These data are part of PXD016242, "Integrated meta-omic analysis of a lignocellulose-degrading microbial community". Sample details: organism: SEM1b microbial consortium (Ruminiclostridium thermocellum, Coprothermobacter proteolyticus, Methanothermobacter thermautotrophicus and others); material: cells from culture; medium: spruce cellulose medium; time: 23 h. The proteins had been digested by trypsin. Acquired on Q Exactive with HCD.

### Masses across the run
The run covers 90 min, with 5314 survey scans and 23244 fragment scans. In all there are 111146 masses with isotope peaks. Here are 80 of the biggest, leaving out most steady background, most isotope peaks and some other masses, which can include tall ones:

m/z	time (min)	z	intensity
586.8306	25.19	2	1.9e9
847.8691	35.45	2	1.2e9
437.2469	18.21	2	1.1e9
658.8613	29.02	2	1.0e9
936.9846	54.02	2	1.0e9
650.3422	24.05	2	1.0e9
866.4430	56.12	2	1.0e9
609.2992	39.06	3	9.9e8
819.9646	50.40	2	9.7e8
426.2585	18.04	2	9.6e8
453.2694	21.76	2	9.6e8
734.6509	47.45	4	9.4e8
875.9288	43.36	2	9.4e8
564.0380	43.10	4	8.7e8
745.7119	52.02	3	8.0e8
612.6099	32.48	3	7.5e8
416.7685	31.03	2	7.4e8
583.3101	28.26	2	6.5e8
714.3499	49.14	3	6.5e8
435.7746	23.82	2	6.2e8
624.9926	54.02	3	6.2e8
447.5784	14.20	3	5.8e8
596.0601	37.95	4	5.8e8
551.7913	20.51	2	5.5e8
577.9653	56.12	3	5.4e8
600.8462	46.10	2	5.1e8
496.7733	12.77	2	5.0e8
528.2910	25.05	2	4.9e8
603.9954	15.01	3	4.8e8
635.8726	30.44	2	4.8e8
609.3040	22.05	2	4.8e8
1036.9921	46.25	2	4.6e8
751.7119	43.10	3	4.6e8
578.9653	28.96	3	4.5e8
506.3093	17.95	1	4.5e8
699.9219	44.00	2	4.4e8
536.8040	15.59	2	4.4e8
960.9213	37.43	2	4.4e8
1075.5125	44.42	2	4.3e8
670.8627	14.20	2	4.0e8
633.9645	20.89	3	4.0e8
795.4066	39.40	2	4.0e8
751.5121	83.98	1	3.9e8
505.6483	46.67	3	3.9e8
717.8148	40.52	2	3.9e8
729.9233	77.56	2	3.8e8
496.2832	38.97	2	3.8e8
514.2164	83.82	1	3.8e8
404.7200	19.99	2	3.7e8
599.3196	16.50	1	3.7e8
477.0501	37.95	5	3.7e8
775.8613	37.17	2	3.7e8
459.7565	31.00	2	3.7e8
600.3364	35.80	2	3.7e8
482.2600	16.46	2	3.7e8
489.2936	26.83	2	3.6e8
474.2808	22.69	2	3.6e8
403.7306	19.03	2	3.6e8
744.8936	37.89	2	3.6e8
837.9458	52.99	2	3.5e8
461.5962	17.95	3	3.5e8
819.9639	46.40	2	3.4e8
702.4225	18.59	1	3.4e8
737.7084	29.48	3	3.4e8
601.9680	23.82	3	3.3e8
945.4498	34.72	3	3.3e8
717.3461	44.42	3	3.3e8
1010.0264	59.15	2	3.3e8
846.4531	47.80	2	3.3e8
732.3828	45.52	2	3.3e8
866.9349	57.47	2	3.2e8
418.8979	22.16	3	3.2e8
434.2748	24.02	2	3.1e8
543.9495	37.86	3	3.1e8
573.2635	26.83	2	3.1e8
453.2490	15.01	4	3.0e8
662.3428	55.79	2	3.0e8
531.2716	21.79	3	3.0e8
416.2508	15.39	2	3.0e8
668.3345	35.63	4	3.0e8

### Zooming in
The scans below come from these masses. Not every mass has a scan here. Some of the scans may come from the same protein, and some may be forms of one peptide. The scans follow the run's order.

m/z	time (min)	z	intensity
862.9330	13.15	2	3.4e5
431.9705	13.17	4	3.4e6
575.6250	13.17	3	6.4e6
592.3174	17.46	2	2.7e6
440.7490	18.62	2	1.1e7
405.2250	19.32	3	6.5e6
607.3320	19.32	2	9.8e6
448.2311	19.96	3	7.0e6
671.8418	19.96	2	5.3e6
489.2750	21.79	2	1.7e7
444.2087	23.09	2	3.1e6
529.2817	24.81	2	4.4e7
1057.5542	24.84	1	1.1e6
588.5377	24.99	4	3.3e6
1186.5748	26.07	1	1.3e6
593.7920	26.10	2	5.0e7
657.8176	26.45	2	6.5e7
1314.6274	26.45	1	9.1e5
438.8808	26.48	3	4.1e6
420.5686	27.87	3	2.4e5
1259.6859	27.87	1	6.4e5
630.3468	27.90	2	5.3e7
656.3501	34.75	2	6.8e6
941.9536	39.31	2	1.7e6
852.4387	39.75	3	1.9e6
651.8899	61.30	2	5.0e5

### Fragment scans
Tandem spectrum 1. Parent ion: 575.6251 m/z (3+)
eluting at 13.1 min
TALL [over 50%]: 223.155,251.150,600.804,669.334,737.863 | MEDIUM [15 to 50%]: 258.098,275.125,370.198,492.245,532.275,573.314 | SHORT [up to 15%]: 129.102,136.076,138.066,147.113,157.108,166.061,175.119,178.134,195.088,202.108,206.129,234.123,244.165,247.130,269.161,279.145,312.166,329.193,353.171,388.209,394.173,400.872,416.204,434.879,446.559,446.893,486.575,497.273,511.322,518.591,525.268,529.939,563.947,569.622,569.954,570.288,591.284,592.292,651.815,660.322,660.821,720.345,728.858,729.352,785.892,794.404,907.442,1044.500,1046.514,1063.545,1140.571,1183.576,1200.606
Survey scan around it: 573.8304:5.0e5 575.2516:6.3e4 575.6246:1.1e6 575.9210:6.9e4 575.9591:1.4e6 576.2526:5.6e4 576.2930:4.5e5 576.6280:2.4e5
Peptide call: HLHHHGGYGRPFPGR (0.99)
Protein: Aminotransferase class V (TEPIRE1_1470, F4LUX8, Tepidanaerobacter acetatoxydans)
Marked peaks: 737.863 y13 2+, 251.150 b2, 223.155 a2, 669.334 y12 2+, 600.804 y11 2+, 370.198 b3-H2O, 275.125 HH internal, 492.245 y13 3+, 573.314 y5, 532.275 y10 2+, 175.119 y1, 794.404 y14 2+, 570.288 p-NH3 3+ isotope, 569.954 p-NH3 3+, 592.292 y11-NH3 2+, 446.893 y12 3+ isotope, 729.352 y13-NH3 2+, 1046.514 y10-NH3, 247.130 HH-CO internal, 388.209 b3, 446.559 y12 3+, 529.939 y14 3+, 569.622 p-H2O 3+, 660.821 y12-NH3 2+, 1183.576 y11-NH3, 329.193 y3, 312.166 y3-NH3, 1063.545 y10, 525.268 b4, 1200.606 y11, 497.273 a4, 195.088 HG internal, 136.076 immonium Y, 785.892 y14-NH3 2+, 157.108 y1-H2O

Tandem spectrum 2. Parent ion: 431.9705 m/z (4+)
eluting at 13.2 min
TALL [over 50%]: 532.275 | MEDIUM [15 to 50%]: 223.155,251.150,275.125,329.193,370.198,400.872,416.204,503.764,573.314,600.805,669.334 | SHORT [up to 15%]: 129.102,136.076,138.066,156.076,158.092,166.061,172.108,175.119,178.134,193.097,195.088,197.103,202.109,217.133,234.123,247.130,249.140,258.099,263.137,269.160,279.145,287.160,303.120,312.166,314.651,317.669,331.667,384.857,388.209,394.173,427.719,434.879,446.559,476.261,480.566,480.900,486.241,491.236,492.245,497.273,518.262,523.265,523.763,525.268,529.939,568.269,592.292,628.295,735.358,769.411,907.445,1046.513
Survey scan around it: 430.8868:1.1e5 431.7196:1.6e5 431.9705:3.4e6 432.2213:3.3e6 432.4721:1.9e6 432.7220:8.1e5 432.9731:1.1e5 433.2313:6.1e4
The same neutral mass as scan 1, in a different charge state and at about the same time. The peaks in common include that scan's y3, y5, y10 2+, y11 2+, y12 2+, y12 3+, y13 3+ and y14 3+.
Peptide call: HLHHHGGYGRPFPGR (0.99)
Protein: Aminotransferase class V (TEPIRE1_1470, F4LUX8, Tepidanaerobacter acetatoxydans)
Marked peaks: 532.275 y10 2+, 400.872 y11 3+, 600.805 y11 2+, 251.150 b2, 370.198 b3-H2O, 573.314 y5, 223.155 a2, 275.125 HH internal, 503.764 y9 2+, 669.334 y12 2+, 329.193 y3, 247.130 HH-CO internal, 446.559 y12 3+, 388.209 b3, 175.119 y1, 492.245 y13 3+, 525.268 b4, 136.076 immonium Y, 497.273 a4, 312.166 y3-NH3, 529.939 y14 3+, 592.292 y11-NH3 2+, 195.088 HG internal, 331.667 b5 2+, 769.411 y7-NH3, 287.160 y5 2+, 1046.513 y10-NH3, 384.857 b10 3+, 568.269 b10-NH3 2+, 263.137 b4 2+, 523.763 y10-NH3 2+, 158.092 y1-NH3, 476.261 y4

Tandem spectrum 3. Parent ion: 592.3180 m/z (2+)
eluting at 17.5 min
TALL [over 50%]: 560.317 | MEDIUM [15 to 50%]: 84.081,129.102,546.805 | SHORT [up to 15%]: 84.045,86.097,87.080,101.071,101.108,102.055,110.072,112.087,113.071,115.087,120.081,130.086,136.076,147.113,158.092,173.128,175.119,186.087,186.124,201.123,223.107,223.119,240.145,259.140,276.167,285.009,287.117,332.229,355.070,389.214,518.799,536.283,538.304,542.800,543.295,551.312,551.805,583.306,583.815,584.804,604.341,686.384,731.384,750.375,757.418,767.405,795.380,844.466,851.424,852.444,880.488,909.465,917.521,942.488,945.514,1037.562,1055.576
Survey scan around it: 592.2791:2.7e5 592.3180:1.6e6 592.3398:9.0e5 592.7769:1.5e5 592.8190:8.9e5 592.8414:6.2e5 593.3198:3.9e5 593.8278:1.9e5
Peptide call: M[Oxidation]RLYNTLTR (0.99)
Protein: Cysteine--tRNA ligase (cysS, A3DH43, Acetivibrio thermocellus)
Marked peaks: 560.317 p-CH4SO 2+, 175.119 y1, 86.097 immonium L/I, 880.488 y7, 767.405 y6, 259.140 y2-NH3, 158.092 y1-NH3, 136.076 immonium Y, 112.087 immonium R-NH3, 604.341 y5, 240.145 b2-CH4SO, 518.799 y8 2+, 287.117 b2-NH3, 844.466 b7-CH4SO, 945.514 b8-CH4SO, 276.167 y2, 731.384 b6-CH4SO, 583.306 p-H2O 2+, 750.375 y6-NH3, 795.380 b6

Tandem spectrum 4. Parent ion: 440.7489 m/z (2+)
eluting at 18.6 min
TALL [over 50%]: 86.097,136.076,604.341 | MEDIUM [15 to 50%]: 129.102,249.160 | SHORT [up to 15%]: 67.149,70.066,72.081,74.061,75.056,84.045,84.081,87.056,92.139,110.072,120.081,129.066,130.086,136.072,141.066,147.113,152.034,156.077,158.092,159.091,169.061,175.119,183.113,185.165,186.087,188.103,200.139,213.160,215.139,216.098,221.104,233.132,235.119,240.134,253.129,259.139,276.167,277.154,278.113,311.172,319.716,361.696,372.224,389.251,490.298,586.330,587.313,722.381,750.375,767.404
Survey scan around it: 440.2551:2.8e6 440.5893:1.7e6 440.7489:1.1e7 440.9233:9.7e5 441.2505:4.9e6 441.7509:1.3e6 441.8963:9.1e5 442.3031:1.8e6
Against scan 3, the neutral mass is about 303.14 Da lighter. Shared peaks include scan 3's y1, y2, y5 and y6.
Peptide call: LYNTLTR (0.80); or IYNTLTR (0.20)
Leucine and isoleucine cannot be told apart here.
Protein: Cysteine--tRNA ligase (cysS, A3DH43, Acetivibrio thermocellus)
Marked peaks for the first candidate: 86.097 immonium L/I, 136.076 immonium Y, 604.341 y5, 249.160 a2, 767.404 y6, 490.298 y4, 175.119 y1, 587.313 b5-H2O, 277.154 b2, 586.330 y5-H2O, 389.251 y3, 276.167 y2, 216.098 NT internal, 87.056 immonium N, 750.375 y6-NH3, 278.113 YN internal, 74.061 immonium T, 372.224 y3-NH3, 158.092 y1-NH3, 188.103 NT-CO internal, 215.139 TL internal

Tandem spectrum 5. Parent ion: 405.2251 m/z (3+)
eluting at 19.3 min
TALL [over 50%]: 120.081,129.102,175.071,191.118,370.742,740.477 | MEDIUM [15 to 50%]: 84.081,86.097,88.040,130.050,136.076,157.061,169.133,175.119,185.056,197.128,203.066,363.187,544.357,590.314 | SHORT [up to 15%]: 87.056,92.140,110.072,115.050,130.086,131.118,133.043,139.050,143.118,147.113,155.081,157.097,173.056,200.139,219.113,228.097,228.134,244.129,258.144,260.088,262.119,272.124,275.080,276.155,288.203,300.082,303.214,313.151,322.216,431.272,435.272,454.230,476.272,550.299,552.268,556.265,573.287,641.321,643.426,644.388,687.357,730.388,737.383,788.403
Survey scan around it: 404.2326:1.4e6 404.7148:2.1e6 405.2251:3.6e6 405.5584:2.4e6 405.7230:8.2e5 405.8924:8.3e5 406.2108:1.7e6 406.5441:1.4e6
Peptide call: DSDGVPVLQKR (0.99)
Protein: Aminotransferase class V (TEPIRE1_1470, F4LUX8, Tepidanaerobacter acetatoxydans)
Marked peaks: 370.742 y6 2+, 129.102 GV-CO internal, 175.071 a2, 740.477 y6, 86.097 immonium L/I, 544.357 y4, 88.040 a1, 169.133 VP-CO internal, 84.081 immonium K-NH3, 175.119 y1, 203.066 b2, 197.128 VP internal, 185.056 b2-H2O, 643.426 y5, 431.272 y3, 173.056 DG internal, 303.214 y2, 260.088 SDG internal, 322.216 y5 2+, 272.124 DGV internal, 300.082 b3-H2O, 157.097 GV internal
Looks chimeric with: IKPGIDAHTHDFIR [z=4] - 288.203 y2, 435.272 y3, 550.299 y4, 687.357 y5, 788.403 y6

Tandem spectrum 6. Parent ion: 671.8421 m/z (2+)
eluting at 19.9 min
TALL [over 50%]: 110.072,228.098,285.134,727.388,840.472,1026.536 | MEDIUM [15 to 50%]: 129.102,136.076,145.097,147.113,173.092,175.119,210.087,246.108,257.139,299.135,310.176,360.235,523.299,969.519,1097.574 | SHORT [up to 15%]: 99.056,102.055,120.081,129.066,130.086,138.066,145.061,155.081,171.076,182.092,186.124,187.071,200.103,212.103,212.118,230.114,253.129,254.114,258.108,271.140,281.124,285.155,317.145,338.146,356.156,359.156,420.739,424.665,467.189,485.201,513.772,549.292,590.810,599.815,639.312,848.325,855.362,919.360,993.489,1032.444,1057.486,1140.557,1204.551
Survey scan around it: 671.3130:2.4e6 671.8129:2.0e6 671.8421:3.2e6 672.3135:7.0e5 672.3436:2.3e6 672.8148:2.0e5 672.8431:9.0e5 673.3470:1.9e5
Peptide call: GSTAGELGFYGKR (0.99)
Protein: Aminotransferase class V (TEPIRE1_1470, F4LUX8, Tepidanaerobacter acetatoxydans)
Marked peaks: 727.388 y6, 1026.536 y9, 228.098 b3-H2O, 840.472 y7, 175.119 y1, 136.076 immonium Y, 1097.574 y10, 299.135 b4-H2O, 969.519 y8, 246.108 b3, 523.299 y4, 173.092 TA internal, 145.097 TA-CO internal, 360.235 y3, 258.108 AGE internal, 549.292 y10 2+, 513.772 y9 2+, 187.071 GE internal, 120.081 immonium F, 102.055 immonium E, 599.815 y11 2+, 145.061 b2, 485.201 b6-H2O, 212.103 TAG-H2O internal, 129.066 AG internal, 155.081 TA-H2O internal, 317.145 b4, 590.810 y11-H2O 2+, 186.124 GK internal, 230.114 TAG internal, 356.156 b5-H2O, 420.739 y7 2+, 359.156 TAGE internal
Looks chimeric with: HFTDAM[Oxidation]EAIYK [z=2] - 147.113 y1, 285.134 b2, 310.176 y2, 848.325 b7, 919.360 b8, 1032.444 b9, 1057.486 y9, 1204.551 y10

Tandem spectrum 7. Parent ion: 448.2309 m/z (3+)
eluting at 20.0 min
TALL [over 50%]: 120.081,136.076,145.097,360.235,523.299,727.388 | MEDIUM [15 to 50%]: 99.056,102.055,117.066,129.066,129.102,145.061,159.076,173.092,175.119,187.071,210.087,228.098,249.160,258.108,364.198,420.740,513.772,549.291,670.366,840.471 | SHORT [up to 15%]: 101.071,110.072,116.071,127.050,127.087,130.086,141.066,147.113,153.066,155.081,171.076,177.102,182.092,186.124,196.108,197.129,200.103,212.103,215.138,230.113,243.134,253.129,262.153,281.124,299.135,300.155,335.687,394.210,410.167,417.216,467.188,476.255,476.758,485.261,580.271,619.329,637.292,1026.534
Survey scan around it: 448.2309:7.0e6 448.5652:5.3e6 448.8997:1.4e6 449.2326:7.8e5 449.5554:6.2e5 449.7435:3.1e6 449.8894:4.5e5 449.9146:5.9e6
Same neutral mass as scan 6, at another charge and at about the same time. Shared peaks include that scan's y3, y4, y6, y7, y7 2+, y9, y9 2+ and y10 2+.
Peptide call: GSTAGELGFYGKR (0.99)
Protein: Aminotransferase class V (TEPIRE1_1470, F4LUX8, Tepidanaerobacter acetatoxydans)
Marked peaks: 120.081 immonium F, 727.388 y6, 136.076 immonium Y, 523.299 y4, 360.235 y3, 145.097 TA-CO internal, 175.119 y1, 513.772 y9 2+, 187.071 GE internal, 420.740 y7 2+, 228.098 b3-H2O, 840.471 y7, 549.291 y10 2+, 258.108 AGE internal, 117.066 a2, 102.055 immonium E, 145.061 b2, 670.366 y5, 364.198 y6 2+, 129.066 AG internal, 173.092 TA internal, 159.076 GE-CO internal, 335.687 y5 2+, 262.153 y4 2+, 1026.534 y9, 215.138 EL-CO internal, 155.081 TA-H2O internal, 101.071 AG-CO internal, 476.758 y8-H2O 2+ isotope, 476.255 y8-H2O 2+, 230.113 TAG internal, 212.103 TAG-H2O internal, 300.155 GEL internal, 127.050 b2-H2O, 186.124 GK internal, 243.134 EL internal, 299.135 b4-H2O, 485.261 y8 2+

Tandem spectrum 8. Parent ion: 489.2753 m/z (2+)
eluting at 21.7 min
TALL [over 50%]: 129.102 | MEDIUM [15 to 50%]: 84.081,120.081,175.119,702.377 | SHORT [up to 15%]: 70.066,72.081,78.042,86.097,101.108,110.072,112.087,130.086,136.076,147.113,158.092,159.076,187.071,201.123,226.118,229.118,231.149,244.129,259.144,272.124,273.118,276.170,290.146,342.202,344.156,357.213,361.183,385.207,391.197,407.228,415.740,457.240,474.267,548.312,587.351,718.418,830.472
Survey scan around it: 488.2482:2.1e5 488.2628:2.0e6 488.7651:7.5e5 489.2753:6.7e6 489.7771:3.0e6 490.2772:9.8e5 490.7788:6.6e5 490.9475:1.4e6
Peptide call: FKDIIADR (0.99)
Protein: Aminotransferase class V (TEPIRE1_1470, F4LUX8, Tepidanaerobacter acetatoxydans)
Marked peaks: 702.377 y6, 120.081 immonium F, 84.081 immonium K-NH3, 175.119 y1, 587.351 y5, 474.267 y4, 86.097 immonium L/I, 415.740 y7 2+, 276.170 b2, 159.076 AD-CO internal, 361.183 y3, 187.071 AD internal, 391.197 b3, 830.472 y7, 229.118 DI internal, 201.123 DI-CO internal, 344.156 y3-NH3, 259.144 b2-NH3, 407.228 y7-NH3 2+, 101.108 immonium K, 342.202 DII internal, 273.118 y2-NH3, 457.240 y4-NH3, 244.129 b4-NH3 2+, 112.087 immonium R-NH3, 158.092 y1-NH3, 290.146 y2, 357.213 KDI internal

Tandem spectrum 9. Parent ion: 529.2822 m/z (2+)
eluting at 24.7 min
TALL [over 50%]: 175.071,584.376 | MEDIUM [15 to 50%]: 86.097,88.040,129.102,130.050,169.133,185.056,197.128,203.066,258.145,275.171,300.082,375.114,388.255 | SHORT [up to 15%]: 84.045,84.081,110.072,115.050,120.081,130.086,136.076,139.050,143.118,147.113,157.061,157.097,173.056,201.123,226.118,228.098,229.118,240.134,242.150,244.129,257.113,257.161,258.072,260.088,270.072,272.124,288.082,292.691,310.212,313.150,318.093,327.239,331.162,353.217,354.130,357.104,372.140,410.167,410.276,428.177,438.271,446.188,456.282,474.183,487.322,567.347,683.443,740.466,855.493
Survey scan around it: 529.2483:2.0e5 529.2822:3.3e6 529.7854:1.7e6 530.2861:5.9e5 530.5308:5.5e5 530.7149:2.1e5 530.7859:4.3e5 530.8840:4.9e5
Relative to scan 5, the neutral mass is about 156.10 Da lighter. Shared peaks include scan 5's b2. Moved by the same mass: that scan's y2 to 147.113 (y1 here), y3 to 275.171 (y2 here), y4 to 388.255 (y3 here), y5 to 487.322 (y4 here), y6 to 584.376 (y5 here).
Peptide call: DSDGVPVLQK (0.99)
Protein: Aminotransferase class V (TEPIRE1_1470, F4LUX8, Tepidanaerobacter acetatoxydans)
Marked peaks: 584.376 y5, 175.071 a2, 203.066 b2, 86.097 immonium L/I, 375.114 b4, 197.128 VP internal, 185.056 b2-H2O, 88.040 a1, 388.255 y3, 275.171 y2, 129.102 y1-H2O, 300.082 b3-H2O, 258.145 y2-NH3, 169.133 VP-CO internal, 357.104 b4-H2O, 147.113 y1, 438.271 PVLQ internal, 310.212 PVL internal, 855.493 y8, 446.188 a5, 257.161 y2-H2O, 740.466 y7, 84.081 immonium K-NH3, 242.150 LQ internal, 318.093 b3, 260.088 SDG internal, 272.124 DGV internal, 130.086 y1-NH3, 292.691 y5 2+, 474.183 b5, 353.217 GVPV internal, 173.056 DG internal, 157.097 GV internal, 84.045 immonium Q-NH3, 487.322 y4, 683.443 y6, 567.347 y5-NH3

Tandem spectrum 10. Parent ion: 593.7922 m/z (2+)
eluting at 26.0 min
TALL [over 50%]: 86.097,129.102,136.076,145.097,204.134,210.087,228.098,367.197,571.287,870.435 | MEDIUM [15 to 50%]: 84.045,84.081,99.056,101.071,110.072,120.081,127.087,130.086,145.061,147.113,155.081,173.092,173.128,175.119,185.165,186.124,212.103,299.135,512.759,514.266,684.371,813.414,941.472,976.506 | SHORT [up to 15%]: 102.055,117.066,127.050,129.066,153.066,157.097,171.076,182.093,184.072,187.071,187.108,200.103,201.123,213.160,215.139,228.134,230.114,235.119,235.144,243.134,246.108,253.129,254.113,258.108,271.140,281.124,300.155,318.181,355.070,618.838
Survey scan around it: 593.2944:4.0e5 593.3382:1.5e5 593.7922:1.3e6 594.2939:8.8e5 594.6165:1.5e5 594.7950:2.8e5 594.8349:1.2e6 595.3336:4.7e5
Against scan 6, this peptide measures about 156.10 Da lighter. Shared peaks include that scan's b2 and b3. Moved by the same mass: scan 6's y3 to 204.134 (y2 here), y4 to 367.197 (y3 here), y6 to 571.287 (y5 here), y7 to 684.371 (y6 here), y8 to 813.414 (y7 here).
Peptide call: GSTAGELGFYGK (0.99)
Protein: Aminotransferase class V (TEPIRE1_1470, F4LUX8, Tepidanaerobacter acetatoxydans)
Marked peaks: 228.098 b3-H2O, 86.097 immonium L/I, 870.435 y8, 204.134 y2, 367.197 y3, 129.102 y1-H2O, 136.076 immonium Y, 571.287 y5, 145.097 TA-CO internal, 84.081 immonium K-NH3, 684.371 y6, 147.113 y1, 84.045 immonium E-H2O, 941.472 y9, 120.081 immonium F, 173.092 TA internal, 101.071 AG-CO internal, 212.103 TAG-H2O internal, 299.135 b4-H2O, 155.081 TA-H2O internal, 130.086 y1-NH3, 186.124 y2-H2O, 813.414 y7, 145.061 b2, 512.759 y10-H2O 2+, 514.266 y4, 117.066 a2, 187.071 GE internal, 246.108 b3, 102.055 immonium E, 129.066 AG internal, 258.108 AGE internal, 127.050 b2-H2O, 318.181 LGF internal, 300.155 GEL internal, 215.139 EL-CO internal, 243.134 EL internal, 187.108 y2-NH3, 230.114 TAG internal

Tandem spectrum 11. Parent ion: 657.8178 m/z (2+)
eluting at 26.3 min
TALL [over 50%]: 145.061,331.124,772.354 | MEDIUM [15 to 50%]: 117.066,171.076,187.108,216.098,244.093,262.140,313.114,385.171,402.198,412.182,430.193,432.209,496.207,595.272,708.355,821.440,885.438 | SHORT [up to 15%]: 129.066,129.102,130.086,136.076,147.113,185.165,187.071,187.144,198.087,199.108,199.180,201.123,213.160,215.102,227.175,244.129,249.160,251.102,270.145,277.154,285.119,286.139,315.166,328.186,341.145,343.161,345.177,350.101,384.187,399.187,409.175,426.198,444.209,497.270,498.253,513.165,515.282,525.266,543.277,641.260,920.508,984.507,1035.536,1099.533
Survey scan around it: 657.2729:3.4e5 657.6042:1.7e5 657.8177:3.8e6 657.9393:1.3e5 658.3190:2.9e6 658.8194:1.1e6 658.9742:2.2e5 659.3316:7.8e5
Peptide call: SGADVIIYSM[Oxidation]DK (0.99)
Protein: Aminotransferase class V (TEPIRE1_1470, F4LUX8, Tepidanaerobacter acetatoxydans)
Marked peaks: 331.124 b4, 145.061 b2, 772.354 y6, 216.098 b3, 885.438 y7, 430.193 b5, 821.440 y7-CH4SO, 708.355 y6-CH4SO, 496.207 y4, 402.198 a5, 595.272 y5-CH4SO, 432.209 y4-CH4SO, 313.114 b4-H2O, 187.108 DV-CO internal, 244.093 GAD internal, 412.182 b5-H2O, 117.066 a2, 262.140 y2, 409.175 y3, 129.102 y1-H2O, 543.277 b6, 215.102 DV internal, 147.113 y1, 984.507 y8, 345.177 y3-CH4SO, 227.175 II internal, 136.076 immonium Y, 920.508 y8-CH4SO, 1035.536 y9-CH4SO, 187.071 AD internal, 328.186 DVI internal, 1099.533 y9, 213.160 VI internal, 286.139 ADV internal, 343.161 GADV internal, 198.087 b3-H2O, 350.101 SM[Oxidation]D internal, 199.180 II-CO internal, 515.282 a6, 185.165 VI-CO internal, 513.165 YSM[Oxidation]D internal, 129.066 GA internal, 525.266 b6-H2O, 130.086 y1-NH3, 277.154 IY internal, 244.129 y2-H2O, 249.160 IY-CO internal, 641.260 y5-H2O, 251.102 YS internal

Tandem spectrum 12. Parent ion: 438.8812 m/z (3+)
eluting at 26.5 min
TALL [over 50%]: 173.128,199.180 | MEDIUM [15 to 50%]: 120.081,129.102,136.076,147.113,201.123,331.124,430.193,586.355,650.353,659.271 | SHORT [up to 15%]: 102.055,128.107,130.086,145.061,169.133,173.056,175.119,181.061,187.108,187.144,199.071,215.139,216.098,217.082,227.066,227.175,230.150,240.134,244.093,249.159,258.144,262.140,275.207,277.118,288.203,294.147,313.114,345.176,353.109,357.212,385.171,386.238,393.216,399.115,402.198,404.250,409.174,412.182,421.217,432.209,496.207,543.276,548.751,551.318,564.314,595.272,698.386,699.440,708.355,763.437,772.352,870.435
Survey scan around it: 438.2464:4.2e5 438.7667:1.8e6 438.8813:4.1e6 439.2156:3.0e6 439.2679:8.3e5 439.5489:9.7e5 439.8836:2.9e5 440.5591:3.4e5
Same neutral mass as scan 11, in a different charge state and at about the same time. The peaks in common include that scan's b4, b5, b6, y1, y2, y3, y4 and y6.
Peptide call: SGADVIIYSM[Oxidation]DK (0.99)
Protein: Aminotransferase class V (TEPIRE1_1470, F4LUX8, Tepidanaerobacter acetatoxydans)
Marked peaks: 129.102 y1-H2O, 136.076 immonium Y, 331.124 b4, 147.113 y1, 430.193 b5, 659.271 y5, 595.272 y5-CH4SO, 496.207 y4, 402.198 a5, 130.086 y1-NH3, 145.061 b2, 432.209 y4-CH4SO, 708.355 y6-CH4SO, 262.140 y2, 313.114 b4-H2O, 216.098 b3, 772.352 y6, 412.182 b5-H2O, 345.176 y3-CH4SO, 543.276 b6, 244.093 GAD internal, 409.174 y3

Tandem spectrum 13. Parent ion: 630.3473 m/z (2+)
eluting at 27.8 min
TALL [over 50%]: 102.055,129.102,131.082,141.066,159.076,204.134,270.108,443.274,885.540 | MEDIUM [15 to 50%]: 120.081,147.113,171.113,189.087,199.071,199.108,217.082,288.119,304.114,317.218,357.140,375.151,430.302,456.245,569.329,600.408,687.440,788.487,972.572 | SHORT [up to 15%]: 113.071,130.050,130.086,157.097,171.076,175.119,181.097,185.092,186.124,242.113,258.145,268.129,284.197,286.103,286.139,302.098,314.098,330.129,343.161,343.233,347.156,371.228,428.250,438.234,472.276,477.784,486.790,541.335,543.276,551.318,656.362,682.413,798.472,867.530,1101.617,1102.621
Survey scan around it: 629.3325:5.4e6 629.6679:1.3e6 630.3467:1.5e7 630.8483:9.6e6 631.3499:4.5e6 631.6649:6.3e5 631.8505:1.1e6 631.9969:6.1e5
Peptide call: ASESPTSGLIIGK (0.99)
Protein: Aminotransferase class V (TEPIRE1_1470, F4LUX8, Tepidanaerobacter acetatoxydans)
Marked peaks: 885.540 y9, 102.055 immonium E, 159.076 b2, 204.134 y2, 270.108 b3-H2O, 443.274 y9 2+, 141.066 b2-H2O, 129.102 y1-H2O, 131.082 a2, 217.082 SE internal, 317.218 y3, 199.071 SE-H2O internal, 972.572 y10, 569.329 PTSGLI internal, 788.487 y8, 687.440 y7, 456.245 PTSGL internal, 304.114 SES internal, 430.302 y4, 189.087 TS internal, 147.113 y1, 288.119 b3, 375.151 b4, 357.140 b4-H2O, 199.108 PT internal, 600.408 y6, 171.113 GL internal, 171.076 TS-H2O internal, 286.103 SES-H2O internal, 130.086 y1-NH3, 157.097 SP-CO internal, 477.784 y10-H2O 2+, 371.228 SGLI internal, 185.092 SP internal, 186.124 y2-H2O, 486.790 y10 2+, 1102.621 y11 isotope, 181.097 PT-H2O internal, 1101.617 y11, 258.145 SGL internal, 268.129 SPT-H2O internal, 867.530 y9-H2O, 343.161 PTSG internal, 284.197 GLI internal, 347.156 a4, 286.139 SPT internal

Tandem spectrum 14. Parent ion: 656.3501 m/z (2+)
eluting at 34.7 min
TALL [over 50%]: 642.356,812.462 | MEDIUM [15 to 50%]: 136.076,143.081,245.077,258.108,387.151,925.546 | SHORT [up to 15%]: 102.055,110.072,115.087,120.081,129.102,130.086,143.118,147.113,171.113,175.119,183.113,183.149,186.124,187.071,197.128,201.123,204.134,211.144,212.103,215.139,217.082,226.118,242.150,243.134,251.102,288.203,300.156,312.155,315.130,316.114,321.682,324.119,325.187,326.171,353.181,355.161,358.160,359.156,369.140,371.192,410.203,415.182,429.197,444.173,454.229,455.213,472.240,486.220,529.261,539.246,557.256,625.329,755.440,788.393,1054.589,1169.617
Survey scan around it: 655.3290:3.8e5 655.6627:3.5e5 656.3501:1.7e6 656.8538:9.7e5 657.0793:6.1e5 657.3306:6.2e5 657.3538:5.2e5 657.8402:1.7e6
Peptide call: AADEIGIPAE[Carbamidomethyl]LR (0.70); or another sequence or form (0.30)
Protein: Aminotransferase class V (TEPIRE1_1470, F4LUX8, Tepidanaerobacter acetatoxydans), if the peptide is right
Marked peaks: 642.356 y5, 812.462 y7, 245.077 DE internal, 258.108 b3, 387.151 b4, 143.081 b2, 925.546 y8, 115.087 a2, 175.119 y1, 288.203 y2, 755.440 y6, 359.156 a4, 316.114 ADE internal, 625.329 y5-NH3, 358.160 DEI internal, 557.256 b6, 217.082 DE-CO internal, 187.071 AD internal, 415.182 DEIG internal, 1054.589 y9, 102.055 immonium E, 355.161 PAE[Carbamidomethyl] internal, 1169.617 y10, 215.139 EI-CO internal, 429.197 ADEI internal, 243.134 EI internal, 369.140 b4-H2O, 211.144 IP internal, 143.118 IG-CO internal, 529.261 a6, 539.246 b6-H2O, 171.113 IG internal, 183.149 IP-CO internal, 300.156 E[Carbamidomethyl]L internal, 353.181 AE[Carbamidomethyl]L-H2O internal, 371.192 AE[Carbamidomethyl]L internal

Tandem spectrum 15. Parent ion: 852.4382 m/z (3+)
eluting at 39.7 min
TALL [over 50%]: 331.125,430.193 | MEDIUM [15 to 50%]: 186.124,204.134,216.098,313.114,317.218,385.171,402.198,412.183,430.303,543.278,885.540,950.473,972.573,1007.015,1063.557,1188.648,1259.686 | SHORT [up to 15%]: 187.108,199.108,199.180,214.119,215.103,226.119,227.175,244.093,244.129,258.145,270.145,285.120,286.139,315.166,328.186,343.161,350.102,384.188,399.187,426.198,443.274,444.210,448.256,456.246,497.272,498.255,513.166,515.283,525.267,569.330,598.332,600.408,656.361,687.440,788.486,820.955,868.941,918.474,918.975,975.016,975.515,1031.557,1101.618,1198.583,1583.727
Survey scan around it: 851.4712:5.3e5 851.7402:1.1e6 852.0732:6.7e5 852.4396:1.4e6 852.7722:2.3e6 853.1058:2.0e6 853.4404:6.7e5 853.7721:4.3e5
Against scan 12, the neutral mass is about 1240.67 Da heavier. Shared peaks include scan 12's b3, b4, b5 and b6.
Peptide call: SGADVIIYSM[Oxidation]DKASESPTSGLIIGK (0.99)
Protein: Aminotransferase class V (TEPIRE1_1470, F4LUX8, Tepidanaerobacter acetatoxydans)
Marked peaks: 331.125 b4, 430.193 b5, 317.218 y3, 402.198 a5, 204.134 y2, 885.540 y9, 543.278 b6, 216.098 b3, 186.124 y2-H2O, 412.183 b5-H2O, 1007.015 y19 2+, 1063.557 y20 2+, 972.573 y10, 950.473 y18 2+, 313.114 b4-H2O, 1188.648 y12, 1259.686 y13, 430.303 y4, 187.108 y2-NH3, 199.180 II-CO internal, 227.175 II internal, 244.093 GAD internal, 868.941 y17 2+, 515.283 a6, 656.361 b7, 975.515 y19-CH4SO 2+ isotope, 525.267 b6-H2O, 918.975 y18-CH4SO 2+ isotope, 1031.557 y20-CH4SO 2+, 456.246 PTSGL internal, 199.108 PT internal, 286.139 ADV internal, 343.161 GADV internal, 569.330 PTSGLI internal, 215.103 DV internal, 687.440 y7, 600.408 y6, 443.274 y9 2+, 918.474 y18-CH4SO 2+, 328.186 DVI internal, 975.016 y19-CH4SO 2+, 244.129 DK internal, 1101.618 y11, 315.166 DKA internal, 788.486 y8, 513.166 YSM[Oxidation]D internal, 350.102 SM[Oxidation]D internal, 258.145 SGL internal, 1583.727 b15

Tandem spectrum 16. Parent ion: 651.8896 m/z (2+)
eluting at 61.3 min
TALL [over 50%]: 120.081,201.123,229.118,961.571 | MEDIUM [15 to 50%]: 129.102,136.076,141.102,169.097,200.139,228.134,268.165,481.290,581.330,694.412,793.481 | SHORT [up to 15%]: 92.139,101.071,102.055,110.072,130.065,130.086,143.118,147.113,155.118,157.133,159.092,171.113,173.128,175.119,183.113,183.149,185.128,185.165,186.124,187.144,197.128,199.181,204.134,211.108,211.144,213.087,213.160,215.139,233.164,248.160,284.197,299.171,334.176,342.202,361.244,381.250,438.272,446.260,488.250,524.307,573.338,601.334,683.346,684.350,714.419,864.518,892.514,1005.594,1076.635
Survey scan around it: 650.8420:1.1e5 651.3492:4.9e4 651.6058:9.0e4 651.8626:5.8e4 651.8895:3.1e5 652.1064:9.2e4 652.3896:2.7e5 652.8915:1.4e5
Peptide call: DIIPAVIGYITK (0.99)
Protein: Glutamine synthetase catalytic region (Cthe_0863, A3DDR8, Acetivibrio thermocellus)
Marked peaks: 201.123 a2, 229.118 b2, 961.571 y9, 169.097 PA internal, 129.102 y1-H2O, 136.076 immonium Y, 268.165 PAV internal, 481.290 y9 2+, 141.102 PA-CO internal, 793.481 y7, 694.412 y6, 581.330 y5, 601.334 PAVIGY internal, 147.113 y1, 248.160 y2, 864.518 y8, 130.086 y1-NH3, 171.113 AV internal, 381.250 IPAV internal, 143.118 AV-CO internal, 183.149 IP-CO internal, 185.165 VI-CO internal, 334.176 IGY internal, 215.139 IT internal, 213.160 VI internal, 524.307 y4, 211.144 IP internal, 438.272 PAVIG internal, 342.202 b3, 361.244 y3, 197.128 IT-H2O internal, 284.197 AVI internal, 187.144 IT-CO internal, 211.108 b2-H2O

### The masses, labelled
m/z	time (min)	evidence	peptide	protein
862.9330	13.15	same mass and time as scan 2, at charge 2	HLHHHGGYGRPFPGR	Aminotransferase class V (F4LUX8)
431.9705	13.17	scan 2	HLHHHGGYGRPFPGR	Aminotransferase class V (F4LUX8)
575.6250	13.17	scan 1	HLHHHGGYGRPFPGR	Aminotransferase class V (F4LUX8)
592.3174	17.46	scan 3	M[Oxidation]RLYNTLTR	cysS
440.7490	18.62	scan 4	LYNTLTR (I or L uncertain)	cysS
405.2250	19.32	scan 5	DSDGVPVLQKR	Aminotransferase class V (F4LUX8)
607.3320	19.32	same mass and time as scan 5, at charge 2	DSDGVPVLQKR	Aminotransferase class V (F4LUX8)
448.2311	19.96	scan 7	GSTAGELGFYGKR	Aminotransferase class V (F4LUX8)
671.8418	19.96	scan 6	GSTAGELGFYGKR	Aminotransferase class V (F4LUX8)
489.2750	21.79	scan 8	FKDIIADR	Aminotransferase class V (F4LUX8)
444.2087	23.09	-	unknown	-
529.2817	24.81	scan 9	DSDGVPVLQK	Aminotransferase class V (F4LUX8)
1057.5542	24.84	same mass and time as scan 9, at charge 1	DSDGVPVLQK	Aminotransferase class V (F4LUX8)
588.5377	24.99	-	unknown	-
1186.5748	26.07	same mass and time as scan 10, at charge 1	GSTAGELGFYGK	Aminotransferase class V (F4LUX8)
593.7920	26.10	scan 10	GSTAGELGFYGK	Aminotransferase class V (F4LUX8)
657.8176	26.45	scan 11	SGADVIIYSM[Oxidation]DK	Aminotransferase class V (F4LUX8)
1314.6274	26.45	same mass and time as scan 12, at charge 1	SGADVIIYSM[Oxidation]DK	Aminotransferase class V (F4LUX8)
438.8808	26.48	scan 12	SGADVIIYSM[Oxidation]DK	Aminotransferase class V (F4LUX8)
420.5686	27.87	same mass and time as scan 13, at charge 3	ASESPTSGLIIGK	Aminotransferase class V (F4LUX8)
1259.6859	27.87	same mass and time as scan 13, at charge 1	ASESPTSGLIIGK	Aminotransferase class V (F4LUX8)
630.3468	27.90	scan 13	ASESPTSGLIIGK	Aminotransferase class V (F4LUX8)
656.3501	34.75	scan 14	AADEIGIPAE[Carbamidomethyl]LR (uncertain)	Aminotransferase class V (F4LUX8), if the peptide is right
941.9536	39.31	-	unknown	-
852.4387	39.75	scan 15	SGADVIIYSM[Oxidation]DKASESPTSGLIIGK	Aminotransferase class V (F4LUX8)
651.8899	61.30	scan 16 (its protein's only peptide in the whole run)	DIIPAVIGYITK	Glutamine synthetase catalytic region (A3DDR8) (rests on one peptide)

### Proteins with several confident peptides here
- Scans 1, 2, 5, 6, 7, 8, 9, 10, 11, 12, 13 and 15: 9 peptides of Aminotransferase class V (TEPIRE1_1470, F4LUX8, Tepidanaerobacter acetatoxydans). These scans cover residues 134-169, 240-250 and 280-304 of its 488 residues. Scan 14 may belong here too.
- Scans 3 and 4: 2 peptides of Cysteine--tRNA ligase (cysS, A3DH43, Acetivibrio thermocellus). These scans cover residues 1-9 of its 468 residues.